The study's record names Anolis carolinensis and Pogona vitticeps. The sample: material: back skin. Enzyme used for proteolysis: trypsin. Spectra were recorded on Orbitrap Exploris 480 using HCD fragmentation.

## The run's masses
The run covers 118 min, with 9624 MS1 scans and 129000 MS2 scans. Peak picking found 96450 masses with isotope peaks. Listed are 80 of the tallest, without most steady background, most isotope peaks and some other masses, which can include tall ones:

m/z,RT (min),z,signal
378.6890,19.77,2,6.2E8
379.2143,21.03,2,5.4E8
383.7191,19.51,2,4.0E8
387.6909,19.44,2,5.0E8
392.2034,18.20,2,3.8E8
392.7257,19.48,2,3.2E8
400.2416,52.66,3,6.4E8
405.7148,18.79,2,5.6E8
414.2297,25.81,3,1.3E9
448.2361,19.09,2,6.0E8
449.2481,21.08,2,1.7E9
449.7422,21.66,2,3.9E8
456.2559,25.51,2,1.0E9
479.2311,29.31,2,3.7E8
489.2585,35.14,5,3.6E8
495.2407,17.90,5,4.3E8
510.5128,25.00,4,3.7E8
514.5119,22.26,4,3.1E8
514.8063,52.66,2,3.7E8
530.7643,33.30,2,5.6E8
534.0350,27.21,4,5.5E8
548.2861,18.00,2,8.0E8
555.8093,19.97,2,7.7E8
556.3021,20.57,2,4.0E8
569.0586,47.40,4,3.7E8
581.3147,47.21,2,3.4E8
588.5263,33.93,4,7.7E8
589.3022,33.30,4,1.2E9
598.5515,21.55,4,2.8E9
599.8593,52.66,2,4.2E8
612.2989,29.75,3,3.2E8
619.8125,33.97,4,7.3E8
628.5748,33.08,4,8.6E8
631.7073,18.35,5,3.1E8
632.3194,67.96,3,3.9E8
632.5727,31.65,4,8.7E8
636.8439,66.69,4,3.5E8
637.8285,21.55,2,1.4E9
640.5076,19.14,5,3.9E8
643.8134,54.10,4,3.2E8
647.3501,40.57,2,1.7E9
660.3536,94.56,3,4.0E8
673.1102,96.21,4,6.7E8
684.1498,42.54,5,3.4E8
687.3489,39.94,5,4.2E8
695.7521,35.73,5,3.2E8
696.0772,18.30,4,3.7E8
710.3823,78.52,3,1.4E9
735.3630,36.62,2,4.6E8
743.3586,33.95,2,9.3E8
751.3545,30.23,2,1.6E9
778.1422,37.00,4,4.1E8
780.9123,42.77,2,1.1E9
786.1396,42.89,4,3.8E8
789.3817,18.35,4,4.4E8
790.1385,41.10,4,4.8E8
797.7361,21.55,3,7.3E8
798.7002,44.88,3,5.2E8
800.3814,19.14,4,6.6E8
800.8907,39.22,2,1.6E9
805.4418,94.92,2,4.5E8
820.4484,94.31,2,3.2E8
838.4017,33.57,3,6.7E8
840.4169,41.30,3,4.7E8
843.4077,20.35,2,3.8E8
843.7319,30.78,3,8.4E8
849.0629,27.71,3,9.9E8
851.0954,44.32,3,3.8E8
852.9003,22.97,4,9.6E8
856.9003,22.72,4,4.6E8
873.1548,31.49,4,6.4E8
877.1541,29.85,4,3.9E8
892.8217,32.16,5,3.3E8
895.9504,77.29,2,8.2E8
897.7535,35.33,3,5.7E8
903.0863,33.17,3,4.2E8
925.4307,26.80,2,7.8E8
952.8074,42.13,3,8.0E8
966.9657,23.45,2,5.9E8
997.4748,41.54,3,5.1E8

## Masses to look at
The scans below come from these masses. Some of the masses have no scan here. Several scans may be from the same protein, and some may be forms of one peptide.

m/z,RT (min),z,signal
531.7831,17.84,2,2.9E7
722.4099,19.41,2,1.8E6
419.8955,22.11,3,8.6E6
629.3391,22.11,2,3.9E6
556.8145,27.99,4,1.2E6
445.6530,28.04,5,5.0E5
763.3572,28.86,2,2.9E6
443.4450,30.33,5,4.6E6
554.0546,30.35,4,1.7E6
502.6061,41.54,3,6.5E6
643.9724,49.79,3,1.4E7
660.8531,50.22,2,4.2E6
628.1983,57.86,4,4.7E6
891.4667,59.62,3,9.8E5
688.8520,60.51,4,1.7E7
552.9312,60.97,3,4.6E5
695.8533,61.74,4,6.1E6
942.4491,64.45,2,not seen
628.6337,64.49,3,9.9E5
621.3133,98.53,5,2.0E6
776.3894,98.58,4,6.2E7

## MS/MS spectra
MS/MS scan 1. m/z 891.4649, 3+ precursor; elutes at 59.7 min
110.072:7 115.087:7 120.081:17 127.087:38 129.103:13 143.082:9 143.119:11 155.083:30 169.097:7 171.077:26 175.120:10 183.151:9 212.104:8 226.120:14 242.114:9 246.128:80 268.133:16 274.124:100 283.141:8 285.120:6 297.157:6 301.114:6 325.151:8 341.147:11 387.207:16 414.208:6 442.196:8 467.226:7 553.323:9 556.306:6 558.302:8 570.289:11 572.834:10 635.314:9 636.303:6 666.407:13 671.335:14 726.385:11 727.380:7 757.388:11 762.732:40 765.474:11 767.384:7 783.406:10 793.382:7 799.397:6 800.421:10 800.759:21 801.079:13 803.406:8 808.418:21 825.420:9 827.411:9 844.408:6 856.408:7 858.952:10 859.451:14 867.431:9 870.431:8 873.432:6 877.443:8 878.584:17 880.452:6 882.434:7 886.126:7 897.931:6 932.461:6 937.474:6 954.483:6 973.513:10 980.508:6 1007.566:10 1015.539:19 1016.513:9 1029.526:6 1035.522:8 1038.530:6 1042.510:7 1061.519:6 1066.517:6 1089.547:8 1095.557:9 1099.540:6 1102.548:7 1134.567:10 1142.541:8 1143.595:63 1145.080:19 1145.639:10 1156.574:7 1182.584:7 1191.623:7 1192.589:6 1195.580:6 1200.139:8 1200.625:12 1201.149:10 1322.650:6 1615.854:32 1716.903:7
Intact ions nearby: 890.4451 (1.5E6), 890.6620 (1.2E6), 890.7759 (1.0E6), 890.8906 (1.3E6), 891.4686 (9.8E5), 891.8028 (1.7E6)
Ions assigned:
175.120 y1+ +R
553.323 y4+ +HQL
666.407 y5+ +L
765.474 y6+ +V
572.834 y9++ +HEL
1615.854 y14+
808.418 y14++
1716.903 y15+ +T
858.952 y15++
973.513 y17++ +TK
1143.595 y20++ +PNE
762.732 y20+++
1200.139 y21++ +I
800.421 y21+++
274.124 b2+ +C(cam)I
387.207 b3+ +I
1029.526 y18-NH3++
1191.623 y21-NH3++
246.128 a2+
226.120 int(PGA)
341.147 int(PNE)
442.196 int(PNET)
570.289 int(PNETK)
671.335 int(PNETKT)
110.072 imm. H
800.759 y21+++ 13C
859.451 y15++ 13C
Proposed peptide: C(cam)IIPNETKTPGAMDHELVLHQLR
Estimated probability: 0.90
Lower-ranked matches: n/a

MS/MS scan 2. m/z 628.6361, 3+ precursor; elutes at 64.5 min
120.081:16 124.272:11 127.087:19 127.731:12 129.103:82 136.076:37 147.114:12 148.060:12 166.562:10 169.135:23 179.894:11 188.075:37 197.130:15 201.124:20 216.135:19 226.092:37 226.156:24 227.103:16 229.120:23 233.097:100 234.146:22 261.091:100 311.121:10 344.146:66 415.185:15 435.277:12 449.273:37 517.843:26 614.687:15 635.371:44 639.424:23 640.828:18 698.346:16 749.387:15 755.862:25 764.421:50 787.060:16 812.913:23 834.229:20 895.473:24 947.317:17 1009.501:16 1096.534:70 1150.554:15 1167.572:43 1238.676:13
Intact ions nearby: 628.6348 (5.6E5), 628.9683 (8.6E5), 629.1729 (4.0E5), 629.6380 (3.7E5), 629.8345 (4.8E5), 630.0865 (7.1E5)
Ions assigned:
147.114 y1+ +K
234.146 y2+ +S
449.273 y4+ +SK
635.371 y6+ +SV
764.421 y7+ +E
895.473 y8+ +M
1009.501 y9+ +N
1096.534 y10+ +S
1167.572 y11+ +A
640.828 y12++ +L
698.346 y13++ +D
755.862 y14++ +D
261.091 b2+ +ME
129.103 y1-H2O+
216.135 y2-H2O+
1150.554 y11-NH3+
233.097 a2+
201.124 int(ID-CO)
229.120 int(ID)
344.146 int(IDD)
415.185 int(DDLA)
Proposed peptide: MEIDDLASNMESVSKSK
Estimated probability: 0.90
Lower-ranked matches: n/a

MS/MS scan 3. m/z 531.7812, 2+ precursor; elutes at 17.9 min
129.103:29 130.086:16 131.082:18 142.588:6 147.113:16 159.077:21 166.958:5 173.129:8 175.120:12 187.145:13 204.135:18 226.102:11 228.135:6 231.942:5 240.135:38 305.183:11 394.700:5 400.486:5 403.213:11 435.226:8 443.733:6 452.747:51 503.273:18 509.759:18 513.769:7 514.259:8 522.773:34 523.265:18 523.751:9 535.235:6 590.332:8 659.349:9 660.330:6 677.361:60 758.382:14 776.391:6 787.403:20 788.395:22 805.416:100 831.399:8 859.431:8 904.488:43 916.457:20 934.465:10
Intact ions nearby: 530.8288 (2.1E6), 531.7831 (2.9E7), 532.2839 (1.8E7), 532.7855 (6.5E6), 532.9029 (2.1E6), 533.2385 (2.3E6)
Ions assigned:
147.113 y1+ +K
204.135 y2+ +G
305.183 y3+ +T
590.332 y5+ +RE
677.361 y6+ +S
805.416 y7+ +Q
403.213 y7++
904.488 y8+ +V
452.747 y8++
503.273 y9++ +T
159.077 b2+ +GT
758.382 b7+
859.431 b8+ +T
916.457 b9+ +G
129.103 y1-H2O+
130.086 y1-NH3+
659.349 y6-H2O+
660.330 y6-NH3+
787.403 y7-H2O+
788.395 y7-NH3+
394.700 y7-NH3++
240.135 b3-H2O+
131.082 a2+
522.773 prec-H2O++
523.265 prec-NH3++
228.135 int(VQ)
Proposed peptide: GTVQSRETGK
Estimated probability: 0.99
Lower-ranked matches: n/a

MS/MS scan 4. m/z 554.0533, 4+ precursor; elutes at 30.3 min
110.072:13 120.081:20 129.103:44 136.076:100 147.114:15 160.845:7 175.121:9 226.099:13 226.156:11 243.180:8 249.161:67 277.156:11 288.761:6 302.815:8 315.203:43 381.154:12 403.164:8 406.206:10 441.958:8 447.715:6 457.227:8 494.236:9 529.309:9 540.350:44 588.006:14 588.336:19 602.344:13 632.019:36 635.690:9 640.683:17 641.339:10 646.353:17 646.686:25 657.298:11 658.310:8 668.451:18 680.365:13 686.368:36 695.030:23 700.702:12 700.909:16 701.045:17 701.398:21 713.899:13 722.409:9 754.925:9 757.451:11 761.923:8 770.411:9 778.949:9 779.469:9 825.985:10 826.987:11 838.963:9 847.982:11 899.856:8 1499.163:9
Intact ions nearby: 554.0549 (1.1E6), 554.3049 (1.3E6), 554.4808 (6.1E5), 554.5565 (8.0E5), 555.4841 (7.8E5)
Ions assigned:
147.114 y1+ +K
315.203 y3+ +PA
540.350 y5+ +PK
668.451 y6+ +K
529.309 y9++ +NFQ
722.409 y13++
778.949 y14++ +L
646.353 y17+++ +DQH
700.702 y18+++ +Y
277.156 b2+ +LY
657.298 b5+ +DQH
129.103 y1-H2O+
779.469 y7-NH3+
713.899 y13-NH3++
838.963 y15-NH3++
249.161 a2+
226.156 int(KP)
381.154 int(DQH)
494.236 int(DQHL)
110.072 imm. H
120.081 imm. F
136.076 imm. Y
646.686 y17+++ 13C
Proposed peptide: LYDQHLGKSNNFQKPKPAK
Estimated probability: 0.99
Lower-ranked matches: n/a

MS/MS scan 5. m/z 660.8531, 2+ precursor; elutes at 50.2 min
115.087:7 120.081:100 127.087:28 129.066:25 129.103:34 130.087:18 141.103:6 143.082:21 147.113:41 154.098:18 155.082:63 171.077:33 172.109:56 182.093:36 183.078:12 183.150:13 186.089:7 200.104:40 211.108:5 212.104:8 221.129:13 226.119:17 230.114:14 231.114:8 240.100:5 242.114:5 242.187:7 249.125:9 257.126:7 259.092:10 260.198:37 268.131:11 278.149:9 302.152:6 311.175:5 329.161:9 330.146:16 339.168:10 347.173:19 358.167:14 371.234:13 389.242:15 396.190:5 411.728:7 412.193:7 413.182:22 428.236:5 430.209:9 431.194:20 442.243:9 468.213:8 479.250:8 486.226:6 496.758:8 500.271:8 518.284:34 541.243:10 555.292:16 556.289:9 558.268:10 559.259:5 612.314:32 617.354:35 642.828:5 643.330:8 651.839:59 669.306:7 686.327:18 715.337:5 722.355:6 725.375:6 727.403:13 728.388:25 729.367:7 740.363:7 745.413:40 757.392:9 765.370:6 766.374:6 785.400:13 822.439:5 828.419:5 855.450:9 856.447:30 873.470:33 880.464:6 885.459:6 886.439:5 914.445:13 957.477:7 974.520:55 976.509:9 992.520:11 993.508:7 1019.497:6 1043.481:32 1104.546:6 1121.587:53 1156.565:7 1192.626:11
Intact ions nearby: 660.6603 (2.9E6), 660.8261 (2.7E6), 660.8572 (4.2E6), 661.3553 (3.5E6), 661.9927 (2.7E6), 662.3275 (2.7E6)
Ions assigned:
147.113 y1+ +K
260.198 y2+ +L
389.242 y3+ +E
518.284 y4+ +E
617.354 y5+ +V
745.413 y6+ +Q
873.470 y7+ +Q
974.520 y8+ +T
1121.587 y9+ +F
1192.626 y10+ +A
200.104 b2+ +QA
347.173 b3+ +F
129.103 y1-H2O+
130.087 y1-NH3+
242.187 y2-H2O+
371.234 y3-H2O+
500.271 y4-H2O+
727.403 y6-H2O+
728.388 y6-NH3+
856.447 y7-NH3+
428.236 y7-H2O++
479.250 y8-NH3++
182.093 b2-H2O+
183.078 b2-NH3+
329.161 b3-H2O+
330.146 b3-NH3+
430.209 b4-H2O+
431.194 b4-NH3+
558.268 b5-H2O+
559.259 b5-NH3+
686.327 b6-H2O+
785.400 b7-H2O+
914.445 b8-H2O+
1043.481 b9-H2O+
1156.565 b10-H2O+
172.109 a2+
651.839 prec-H2O++
212.104 int(TQ-H2O)
221.129 int(FT-CO)
230.114 int(TQ)
231.114 int(FT-H2O)
249.125 int(FT)
257.126 int(QQ)
259.092 int(EE)
120.081 imm. F
Proposed peptide: QAFTQQVEELK
Estimated probability: 0.90
Lower-ranked matches: n/a

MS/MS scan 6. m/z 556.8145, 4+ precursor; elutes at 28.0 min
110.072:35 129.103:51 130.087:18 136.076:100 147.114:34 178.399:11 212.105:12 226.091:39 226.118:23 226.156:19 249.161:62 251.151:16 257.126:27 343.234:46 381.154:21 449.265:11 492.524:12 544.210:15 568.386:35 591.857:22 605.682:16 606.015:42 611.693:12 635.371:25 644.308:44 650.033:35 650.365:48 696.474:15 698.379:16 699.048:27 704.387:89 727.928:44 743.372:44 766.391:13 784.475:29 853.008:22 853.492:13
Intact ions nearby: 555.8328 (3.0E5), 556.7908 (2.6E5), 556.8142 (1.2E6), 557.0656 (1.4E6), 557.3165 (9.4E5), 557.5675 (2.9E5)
Ions assigned:
147.114 y1+ +K
343.234 y3+ +PV
568.386 y5+ +PK
696.474 y6+ +K
591.857 y10++
635.371 y11++ +S
727.928 y13++ +GK
784.475 y14++ +I
853.008 y15++ +H
611.693 y16+++ +Q
650.033 y17+++ +D
704.387 y18+++ +Y
129.103 y1-H2O+
130.087 y1-NH3+
249.161 a2+
212.105 int(PN)
226.156 int(KP)
251.151 int(HI)
381.154 int(DQH)
110.072 imm. H
136.076 imm. Y
650.365 y17+++ 13C
Proposed peptide: LYDQHIGKSPNFQKPKPVK
Estimated probability: 0.99
Lower-ranked matches: n/a

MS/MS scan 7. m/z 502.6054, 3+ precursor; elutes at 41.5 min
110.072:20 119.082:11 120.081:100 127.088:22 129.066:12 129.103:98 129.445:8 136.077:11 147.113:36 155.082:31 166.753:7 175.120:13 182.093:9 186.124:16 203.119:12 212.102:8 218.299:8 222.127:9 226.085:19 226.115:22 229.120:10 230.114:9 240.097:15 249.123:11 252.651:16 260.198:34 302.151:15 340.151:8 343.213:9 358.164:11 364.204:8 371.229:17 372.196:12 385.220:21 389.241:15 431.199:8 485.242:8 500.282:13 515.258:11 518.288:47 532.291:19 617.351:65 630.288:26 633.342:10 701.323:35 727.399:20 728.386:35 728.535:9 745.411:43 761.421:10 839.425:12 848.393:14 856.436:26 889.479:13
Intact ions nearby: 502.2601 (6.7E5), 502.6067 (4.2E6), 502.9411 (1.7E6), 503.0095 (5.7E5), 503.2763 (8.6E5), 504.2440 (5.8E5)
Compared with scan 5, the neutral mass is about 185.10 Da heavier. Recurring here: that scan's y1+, y2+, y3+, y4+, y5+ and y6+.
Ions assigned:
147.113 y1+ +K
260.198 y2+ +L
389.241 y3+ +E
518.288 y4+ +E
617.351 y5+ +V
745.411 y6+ +Q
186.124 b2+ +GK
385.220 b4+ +QA
532.291 b5+ +F
633.342 b6+ +T
129.103 y1-H2O+
371.229 y3-H2O+
727.399 y6-H2O+
728.386 y6-NH3+
364.204 y6-H2O++
856.436 y7-NH3+
515.258 b5-NH3+
372.196 b7-H2O++
212.102 int(TQ-H2O)
229.120 int(VE)
230.114 int(TQ)
249.123 int(FT)
340.151 int(VEE-H2O)
358.164 int(VEE)
120.081 imm. F
Proposed peptide: GKQAFTQQVEELK
Estimated probability: 0.99
Lower-ranked matches: n/a

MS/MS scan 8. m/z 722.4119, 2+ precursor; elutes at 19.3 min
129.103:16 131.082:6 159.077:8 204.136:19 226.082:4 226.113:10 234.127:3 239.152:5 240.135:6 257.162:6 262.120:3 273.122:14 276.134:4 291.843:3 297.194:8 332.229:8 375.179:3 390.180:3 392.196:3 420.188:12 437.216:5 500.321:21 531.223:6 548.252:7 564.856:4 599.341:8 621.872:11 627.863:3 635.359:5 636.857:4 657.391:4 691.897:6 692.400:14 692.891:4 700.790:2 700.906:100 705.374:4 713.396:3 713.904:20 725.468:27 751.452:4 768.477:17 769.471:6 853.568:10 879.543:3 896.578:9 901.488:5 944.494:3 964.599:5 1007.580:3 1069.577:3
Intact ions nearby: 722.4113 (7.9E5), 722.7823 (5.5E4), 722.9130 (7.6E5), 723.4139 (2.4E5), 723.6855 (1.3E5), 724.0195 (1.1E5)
Ions assigned:
204.136 y2+ +GK
332.229 y3+ +K
500.321 y5+ +PA
725.468 y7+ +PK
853.568 y8+ +K
564.856 y10++ +FQ
621.872 y11++ +N
944.494 b8+
129.103 y1-H2O+
964.599 y9-NH3+
713.396 prec-H2O++
713.904 prec-NH3++
257.162 int(AKG)
297.194 int(KPA)
390.180 int(NFQ)
Proposed peptide: SNNFQKPKPAKGK
Estimated probability: 0.99
Lower-ranked matches: n/a

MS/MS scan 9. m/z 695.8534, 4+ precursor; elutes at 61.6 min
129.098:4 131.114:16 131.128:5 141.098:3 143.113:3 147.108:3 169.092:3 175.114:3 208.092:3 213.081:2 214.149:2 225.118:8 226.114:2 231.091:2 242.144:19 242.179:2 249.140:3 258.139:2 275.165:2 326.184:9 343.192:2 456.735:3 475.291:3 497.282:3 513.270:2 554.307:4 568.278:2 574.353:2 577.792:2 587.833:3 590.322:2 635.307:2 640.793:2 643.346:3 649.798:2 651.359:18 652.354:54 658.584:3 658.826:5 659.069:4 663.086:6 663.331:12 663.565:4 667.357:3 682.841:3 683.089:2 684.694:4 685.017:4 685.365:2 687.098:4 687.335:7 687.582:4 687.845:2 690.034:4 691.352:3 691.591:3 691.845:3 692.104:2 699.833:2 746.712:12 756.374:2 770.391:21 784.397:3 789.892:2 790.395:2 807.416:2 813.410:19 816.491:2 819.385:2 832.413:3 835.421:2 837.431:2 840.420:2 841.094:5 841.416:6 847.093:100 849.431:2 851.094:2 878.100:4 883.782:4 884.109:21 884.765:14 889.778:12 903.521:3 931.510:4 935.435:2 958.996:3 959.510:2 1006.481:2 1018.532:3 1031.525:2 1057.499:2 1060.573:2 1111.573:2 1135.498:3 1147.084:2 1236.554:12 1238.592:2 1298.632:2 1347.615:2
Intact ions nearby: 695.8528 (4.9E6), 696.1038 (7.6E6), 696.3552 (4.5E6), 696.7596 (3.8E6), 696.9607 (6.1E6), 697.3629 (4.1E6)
Ions assigned:
590.322 y5+
816.491 y7+ +LI
903.521 y8+ +S
587.833 y10++ +RD
652.354 y11++ +E
684.694 y17+++
746.712 y19+++ +GE
770.391 y20+++ +A
813.410 y21+++ +E
847.093 y22+++ +T
889.778 y23+++ +Q
343.192 b3+ +LQT
568.278 b10++
840.420 b22+++
643.346 y11-H2O++
691.352 prec-H2O++++
691.591 prec-NH3++++
691.845 prec-NH3++++ 13C
Proposed peptide: LQTEAGEYSRQVDERDSLISQLSR
Estimated probability: 0.98
Lower-ranked matches: n/a

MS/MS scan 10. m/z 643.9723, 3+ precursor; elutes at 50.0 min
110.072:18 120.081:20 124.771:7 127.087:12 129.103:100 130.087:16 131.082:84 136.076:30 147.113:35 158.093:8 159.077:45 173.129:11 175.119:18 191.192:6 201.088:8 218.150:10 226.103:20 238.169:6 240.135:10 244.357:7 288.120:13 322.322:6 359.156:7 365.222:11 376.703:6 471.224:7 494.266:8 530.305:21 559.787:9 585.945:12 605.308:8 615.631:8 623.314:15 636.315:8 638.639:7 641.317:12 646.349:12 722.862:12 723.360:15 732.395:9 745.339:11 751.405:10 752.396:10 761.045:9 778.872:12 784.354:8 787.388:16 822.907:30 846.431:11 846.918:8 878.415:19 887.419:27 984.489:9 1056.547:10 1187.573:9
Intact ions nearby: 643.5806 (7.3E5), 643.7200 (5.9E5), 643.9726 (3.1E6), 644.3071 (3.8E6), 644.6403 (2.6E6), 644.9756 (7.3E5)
Ions assigned:
147.113 y1+ +K
218.150 y2+ +A
365.222 y3+ +F
494.266 y4+ +E
623.314 y5+ +E
751.405 y6+ +K
159.077 b2+ +SA
288.120 b3+ +E
359.156 b4+ +A
745.339 b7+ +EKE
129.103 y1-H2O+
130.087 y1-NH3+
131.082 a2+
120.081 imm. F
Proposed peptide: SAEAEKEMATMKEEFAK
Estimated probability: 0.99
Lower-ranked matches: n/a

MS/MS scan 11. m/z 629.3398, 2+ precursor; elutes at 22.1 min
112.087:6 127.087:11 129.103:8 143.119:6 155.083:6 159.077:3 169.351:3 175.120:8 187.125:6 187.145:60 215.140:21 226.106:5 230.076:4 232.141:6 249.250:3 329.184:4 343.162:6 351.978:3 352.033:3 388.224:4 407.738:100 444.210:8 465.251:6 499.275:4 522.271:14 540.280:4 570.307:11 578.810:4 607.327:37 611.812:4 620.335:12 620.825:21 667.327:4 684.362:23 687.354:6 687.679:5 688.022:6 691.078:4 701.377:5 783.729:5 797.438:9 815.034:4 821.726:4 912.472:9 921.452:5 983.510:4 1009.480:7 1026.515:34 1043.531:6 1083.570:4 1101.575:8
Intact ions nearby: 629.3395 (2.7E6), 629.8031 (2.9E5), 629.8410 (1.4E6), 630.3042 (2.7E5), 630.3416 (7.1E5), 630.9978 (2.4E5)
Ions assigned:
175.120 y1+ +R
232.141 y2+ +G
701.377 y6+
407.738 y7++ +L
465.251 y8++ +D
1043.531 y9+ +N
522.271 y9++
578.810 y10++ +I
215.140 b2+ +TI
329.184 b3+ +N
444.210 b4+ +D
1083.570 b10+
499.275 y4-NH3+
570.307 y5-NH3+
684.362 y6-NH3+
797.438 y7-NH3+
912.472 y8-NH3+
187.145 a2+
620.335 prec-H2O++
620.825 prec-NH3++
230.076 int(ND)
343.162 int(IND)
112.087 imm. R-NH3
Proposed peptide: TINDLNAQRGR
Estimated probability: 0.99
Lower-ranked matches: n/a

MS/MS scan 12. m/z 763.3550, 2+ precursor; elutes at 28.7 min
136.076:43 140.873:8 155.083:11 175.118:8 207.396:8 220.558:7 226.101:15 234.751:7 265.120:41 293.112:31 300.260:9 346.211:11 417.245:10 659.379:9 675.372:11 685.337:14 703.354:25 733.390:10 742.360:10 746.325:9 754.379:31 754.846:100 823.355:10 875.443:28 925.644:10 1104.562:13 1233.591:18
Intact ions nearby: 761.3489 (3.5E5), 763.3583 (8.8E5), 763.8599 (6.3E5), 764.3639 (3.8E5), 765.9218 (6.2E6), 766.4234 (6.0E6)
Ions assigned:
346.211 y3+ +AQK
417.245 y4+ +A
659.379 y6+ +LE
875.443 y8+ +SE
1104.562 y10+ +TQ
1233.591 y11+ +E
293.112 b2+ +YE
265.120 a2+
754.846 prec-NH3++
136.076 imm. Y
Proposed peptide: YEETQSELEAAQK
Estimated probability: 0.99
Lower-ranked matches: n/a

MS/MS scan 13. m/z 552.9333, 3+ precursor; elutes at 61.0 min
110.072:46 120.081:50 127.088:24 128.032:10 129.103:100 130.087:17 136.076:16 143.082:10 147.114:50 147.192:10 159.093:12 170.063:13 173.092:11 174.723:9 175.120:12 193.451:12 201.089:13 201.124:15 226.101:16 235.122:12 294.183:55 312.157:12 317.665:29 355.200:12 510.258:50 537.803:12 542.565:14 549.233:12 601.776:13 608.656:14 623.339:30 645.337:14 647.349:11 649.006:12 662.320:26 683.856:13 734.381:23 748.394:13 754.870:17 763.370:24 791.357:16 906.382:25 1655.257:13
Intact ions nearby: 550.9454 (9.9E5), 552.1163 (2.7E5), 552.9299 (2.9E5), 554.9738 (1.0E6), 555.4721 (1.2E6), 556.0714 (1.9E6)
Ions assigned:
147.114 y1+ +K
294.183 y2+ +F
510.258 y4+ +SE
623.339 y5+ +L
763.370 y12++
549.233 b4+
662.320 b5+ +L
791.357 b6+ +E
906.382 b7+ +D
129.103 y1-H2O+
130.087 y1-NH3+
734.381 y6-NH3+
754.870 y12-NH3++
201.124 int(LS)
120.081 imm. F
Proposed peptide: MC(cam)RTLEDQLSEFK
Estimated probability: 0.99
Lower-ranked matches: n/a

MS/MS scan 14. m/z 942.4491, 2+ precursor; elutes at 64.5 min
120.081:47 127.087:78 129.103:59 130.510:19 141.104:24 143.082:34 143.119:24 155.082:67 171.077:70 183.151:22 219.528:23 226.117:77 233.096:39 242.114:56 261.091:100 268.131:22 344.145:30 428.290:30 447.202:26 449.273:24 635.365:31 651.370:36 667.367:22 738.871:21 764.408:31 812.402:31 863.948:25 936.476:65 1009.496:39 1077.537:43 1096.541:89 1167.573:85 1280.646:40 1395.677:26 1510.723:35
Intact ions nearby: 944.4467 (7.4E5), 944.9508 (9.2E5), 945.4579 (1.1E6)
The same neutral mass as scan 2, at another charge and at about the same time. The peaks in common include that scan's b2+, y4+, y6+, y7+, y9+, y10+ and y11+.
Ions assigned:
449.273 y4+
635.365 y6+ +SV
764.408 y7+ +E
1009.496 y9+ +NM
1096.541 y10+ +S
1167.573 y11+ +A
1280.646 y12+ +L
1395.677 y13+ +D
1510.723 y14+ +D
812.402 y15++ +I
261.091 b2+ +ME
129.103 y1-H2O+
233.096 a2+
344.145 int(IDD)
Proposed peptide: MEIDDLASNMESVSKSK
Estimated probability: 0.99
Lower-ranked matches: n/a

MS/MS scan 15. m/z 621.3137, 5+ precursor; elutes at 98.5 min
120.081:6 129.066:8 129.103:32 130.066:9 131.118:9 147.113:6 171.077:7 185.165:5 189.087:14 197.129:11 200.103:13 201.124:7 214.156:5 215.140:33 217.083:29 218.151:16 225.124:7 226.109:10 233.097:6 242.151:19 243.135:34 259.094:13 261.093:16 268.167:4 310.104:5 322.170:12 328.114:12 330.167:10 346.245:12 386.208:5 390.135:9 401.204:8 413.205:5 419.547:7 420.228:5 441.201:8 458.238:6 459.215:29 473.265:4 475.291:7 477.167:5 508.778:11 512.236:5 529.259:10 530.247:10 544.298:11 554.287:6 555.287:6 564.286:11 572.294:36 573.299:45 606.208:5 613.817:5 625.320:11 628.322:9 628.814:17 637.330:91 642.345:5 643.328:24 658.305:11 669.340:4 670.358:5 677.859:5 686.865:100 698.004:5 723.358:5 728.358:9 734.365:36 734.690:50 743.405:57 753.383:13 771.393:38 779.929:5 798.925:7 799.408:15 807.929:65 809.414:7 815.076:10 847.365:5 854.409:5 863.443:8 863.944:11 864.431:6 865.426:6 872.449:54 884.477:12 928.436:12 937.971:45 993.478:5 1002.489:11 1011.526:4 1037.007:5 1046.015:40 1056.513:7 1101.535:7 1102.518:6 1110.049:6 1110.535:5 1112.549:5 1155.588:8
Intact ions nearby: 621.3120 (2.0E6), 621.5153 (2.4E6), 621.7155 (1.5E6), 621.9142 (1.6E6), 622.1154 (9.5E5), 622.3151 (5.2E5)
Ions assigned:
147.113 y1+ +K
218.151 y2+ +A
346.245 y3+ +K
475.291 y4+ +E
473.265 y8++
508.778 y9++ +A
573.299 y10++ +E
637.330 y11++ +Q
686.865 y12++ +V
458.238 y12+++
743.405 y13++ +I
807.929 y14++ +E
872.449 y15++ +E
937.971 y16++ +M
1002.489 y17++ +E
1046.015 y18++ +S
1110.049 y19++ +Q
243.135 b2+ +LE
459.215 b4+ +TD
572.294 b5+ +I
643.328 b6+ +A
771.393 b7+ +Q
884.477 b8+ +I
129.103 y1-H2O+
201.124 y2-NH3+
386.208 y7-H2O++
564.286 y10-H2O++
628.322 y11-H2O++
628.814 y11-NH3++
677.859 y12-H2O++
798.925 y14-H2O++
799.408 y14-NH3++
863.443 y15-H2O++
863.944 y15-NH3++
993.478 y17-H2O++
1037.007 y18-H2O++
1101.535 y19-NH3++
225.124 b2-H2O+
441.201 b4-H2O+
554.287 b5-H2O+
625.320 b6-H2O+
753.383 b7-H2O+
215.140 a2+
544.298 a5+
189.087 int(TD-CO)
200.103 int(AQ)
214.156 int(QI-CO)
217.083 int(TD)
233.097 int(EM-CO)
242.151 int(QI)
259.094 int(EE)
261.093 int(EM)
330.167 int(TDI)
390.135 int(EME)
401.204 int(TDIA)
477.167 int(SEME)
Proposed peptide: LETDIAQIQSEMEEIVQEARNAEEKAK
Estimated probability: 0.99
Lower-ranked matches: n/a

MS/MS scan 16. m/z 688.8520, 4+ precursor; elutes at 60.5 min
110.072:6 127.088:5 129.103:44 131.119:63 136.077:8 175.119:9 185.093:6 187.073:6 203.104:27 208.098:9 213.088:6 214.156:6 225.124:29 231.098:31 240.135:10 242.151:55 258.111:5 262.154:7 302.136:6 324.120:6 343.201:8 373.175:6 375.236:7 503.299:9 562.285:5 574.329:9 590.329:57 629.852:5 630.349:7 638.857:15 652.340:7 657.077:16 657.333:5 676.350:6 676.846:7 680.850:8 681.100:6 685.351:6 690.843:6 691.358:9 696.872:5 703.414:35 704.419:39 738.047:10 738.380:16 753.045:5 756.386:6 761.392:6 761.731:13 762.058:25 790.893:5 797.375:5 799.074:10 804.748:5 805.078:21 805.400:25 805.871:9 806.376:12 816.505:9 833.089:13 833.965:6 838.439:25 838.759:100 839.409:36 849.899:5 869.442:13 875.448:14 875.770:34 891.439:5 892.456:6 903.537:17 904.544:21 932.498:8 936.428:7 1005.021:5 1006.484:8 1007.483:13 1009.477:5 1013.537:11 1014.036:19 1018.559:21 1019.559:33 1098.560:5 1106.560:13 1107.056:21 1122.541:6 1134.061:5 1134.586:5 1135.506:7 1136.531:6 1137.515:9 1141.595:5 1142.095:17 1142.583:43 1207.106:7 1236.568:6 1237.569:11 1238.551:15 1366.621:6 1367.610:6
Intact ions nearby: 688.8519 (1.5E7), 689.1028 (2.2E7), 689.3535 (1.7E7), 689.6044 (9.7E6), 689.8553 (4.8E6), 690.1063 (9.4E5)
Ions assigned:
175.119 y1+ +R
262.154 y2+ +S
375.236 y3+ +L
503.299 y4+ +Q
590.329 y5+ +S
703.414 y6+ +I
816.505 y7+ +L
903.537 y8+ +S
1018.559 y9+ +D
242.151 b2+ +LQ
343.201 b3+ +T
225.124 b2-NH3+
214.156 a2+
136.077 imm. Y
Proposed peptide: LQTEAGEYSRQVDEKDSLISQLSR
Estimated probability: 0.90
Lower-ranked matches: n/a

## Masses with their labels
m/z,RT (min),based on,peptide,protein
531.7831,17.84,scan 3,GTVQSRETGK,a variant or close relative of Myosin-4-like (A0ABM5FMB9)
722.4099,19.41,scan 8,SNNFQKPKPAKGK,a variant or close relative of Myosin-4-like (A0ABM5FMB9)
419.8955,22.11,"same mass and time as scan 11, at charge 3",TINDLNAQRGR,a variant or close relative of Myosin-4-like (A0ABM5FMB9)
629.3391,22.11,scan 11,TINDLNAQRGR,a variant or close relative of Myosin-4-like (A0ABM5FMB9)
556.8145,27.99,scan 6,LYDQHIGKSPNFQKPKPVK,a variant or close relative of Myosin-4-like (A0ABM5FMB9)
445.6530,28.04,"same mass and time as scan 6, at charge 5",LYDQHIGKSPNFQKPKPVK,a variant or close relative of Myosin-4-like (A0ABM5FMB9)
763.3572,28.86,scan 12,YEETQSELEAAQK,a variant or close relative of Myosin-4-like (A0ABM5FMB9)
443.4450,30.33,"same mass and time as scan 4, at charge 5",LYDQHLGKSNNFQKPKPAK,a variant or close relative of Myosin-4-like (A0ABM5FMB9)
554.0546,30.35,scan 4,LYDQHLGKSNNFQKPKPAK,a variant or close relative of Myosin-4-like (A0ABM5FMB9)
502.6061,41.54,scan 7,GKQAFTQQVEELK,a variant or close relative of Myosin-4-like (A0ABM5FMB9)
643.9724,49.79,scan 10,SAEAEKEMATMKEEFAK,a variant or close relative of Myosin-4-like (A0ABM5FMB9)
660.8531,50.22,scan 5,QAFTQQVEELK,a variant or close relative of Myosin-4-like (A0ABM5FMB9)
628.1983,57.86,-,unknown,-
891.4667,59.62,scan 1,C(cam)IIPNETKTPGAMDHELVLHQLR,a variant or close relative of Myosin-4-like (A0ABM5FMB9)
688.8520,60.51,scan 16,LQTEAGEYSRQVDEKDSLISQLSR,a variant or close relative of Myosin-4-like (A0ABM5FMB9)
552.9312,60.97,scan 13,MC(cam)RTLEDQLSEFK,a variant or close relative of Myosin-4-like (A0ABM5FMB9)
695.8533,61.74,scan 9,LQTEAGEYSRQVDERDSLISQLSR,a variant or close relative of Myosin-4-like (A0ABM5FMB9)
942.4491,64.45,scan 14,MEIDDLASNMESVSKSK,a variant or close relative of Myosin-4-like (A0ABM5FMB9)
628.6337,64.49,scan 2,MEIDDLASNMESVSKSK,a variant or close relative of Myosin-4-like (A0ABM5FMB9)
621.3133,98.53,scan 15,LETDIAQIQSEMEEIVQEARNAEEKAK,a variant or close relative of Myosin-4-like (A0ABM5FMB9)
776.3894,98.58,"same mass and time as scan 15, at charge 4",LETDIAQIQSEMEEIVQEARNAEEKAK,a variant or close relative of Myosin-4-like (A0ABM5FMB9)

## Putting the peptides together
- Scans 1, 2, 3, 4, 5, 6, 7, 8, 9, 10, 11, 12, 13, 14, 15 and 16: 15 peptides of Myosin-4-like (LOC110075058, A0ABM5FMB9) or of its close relatives.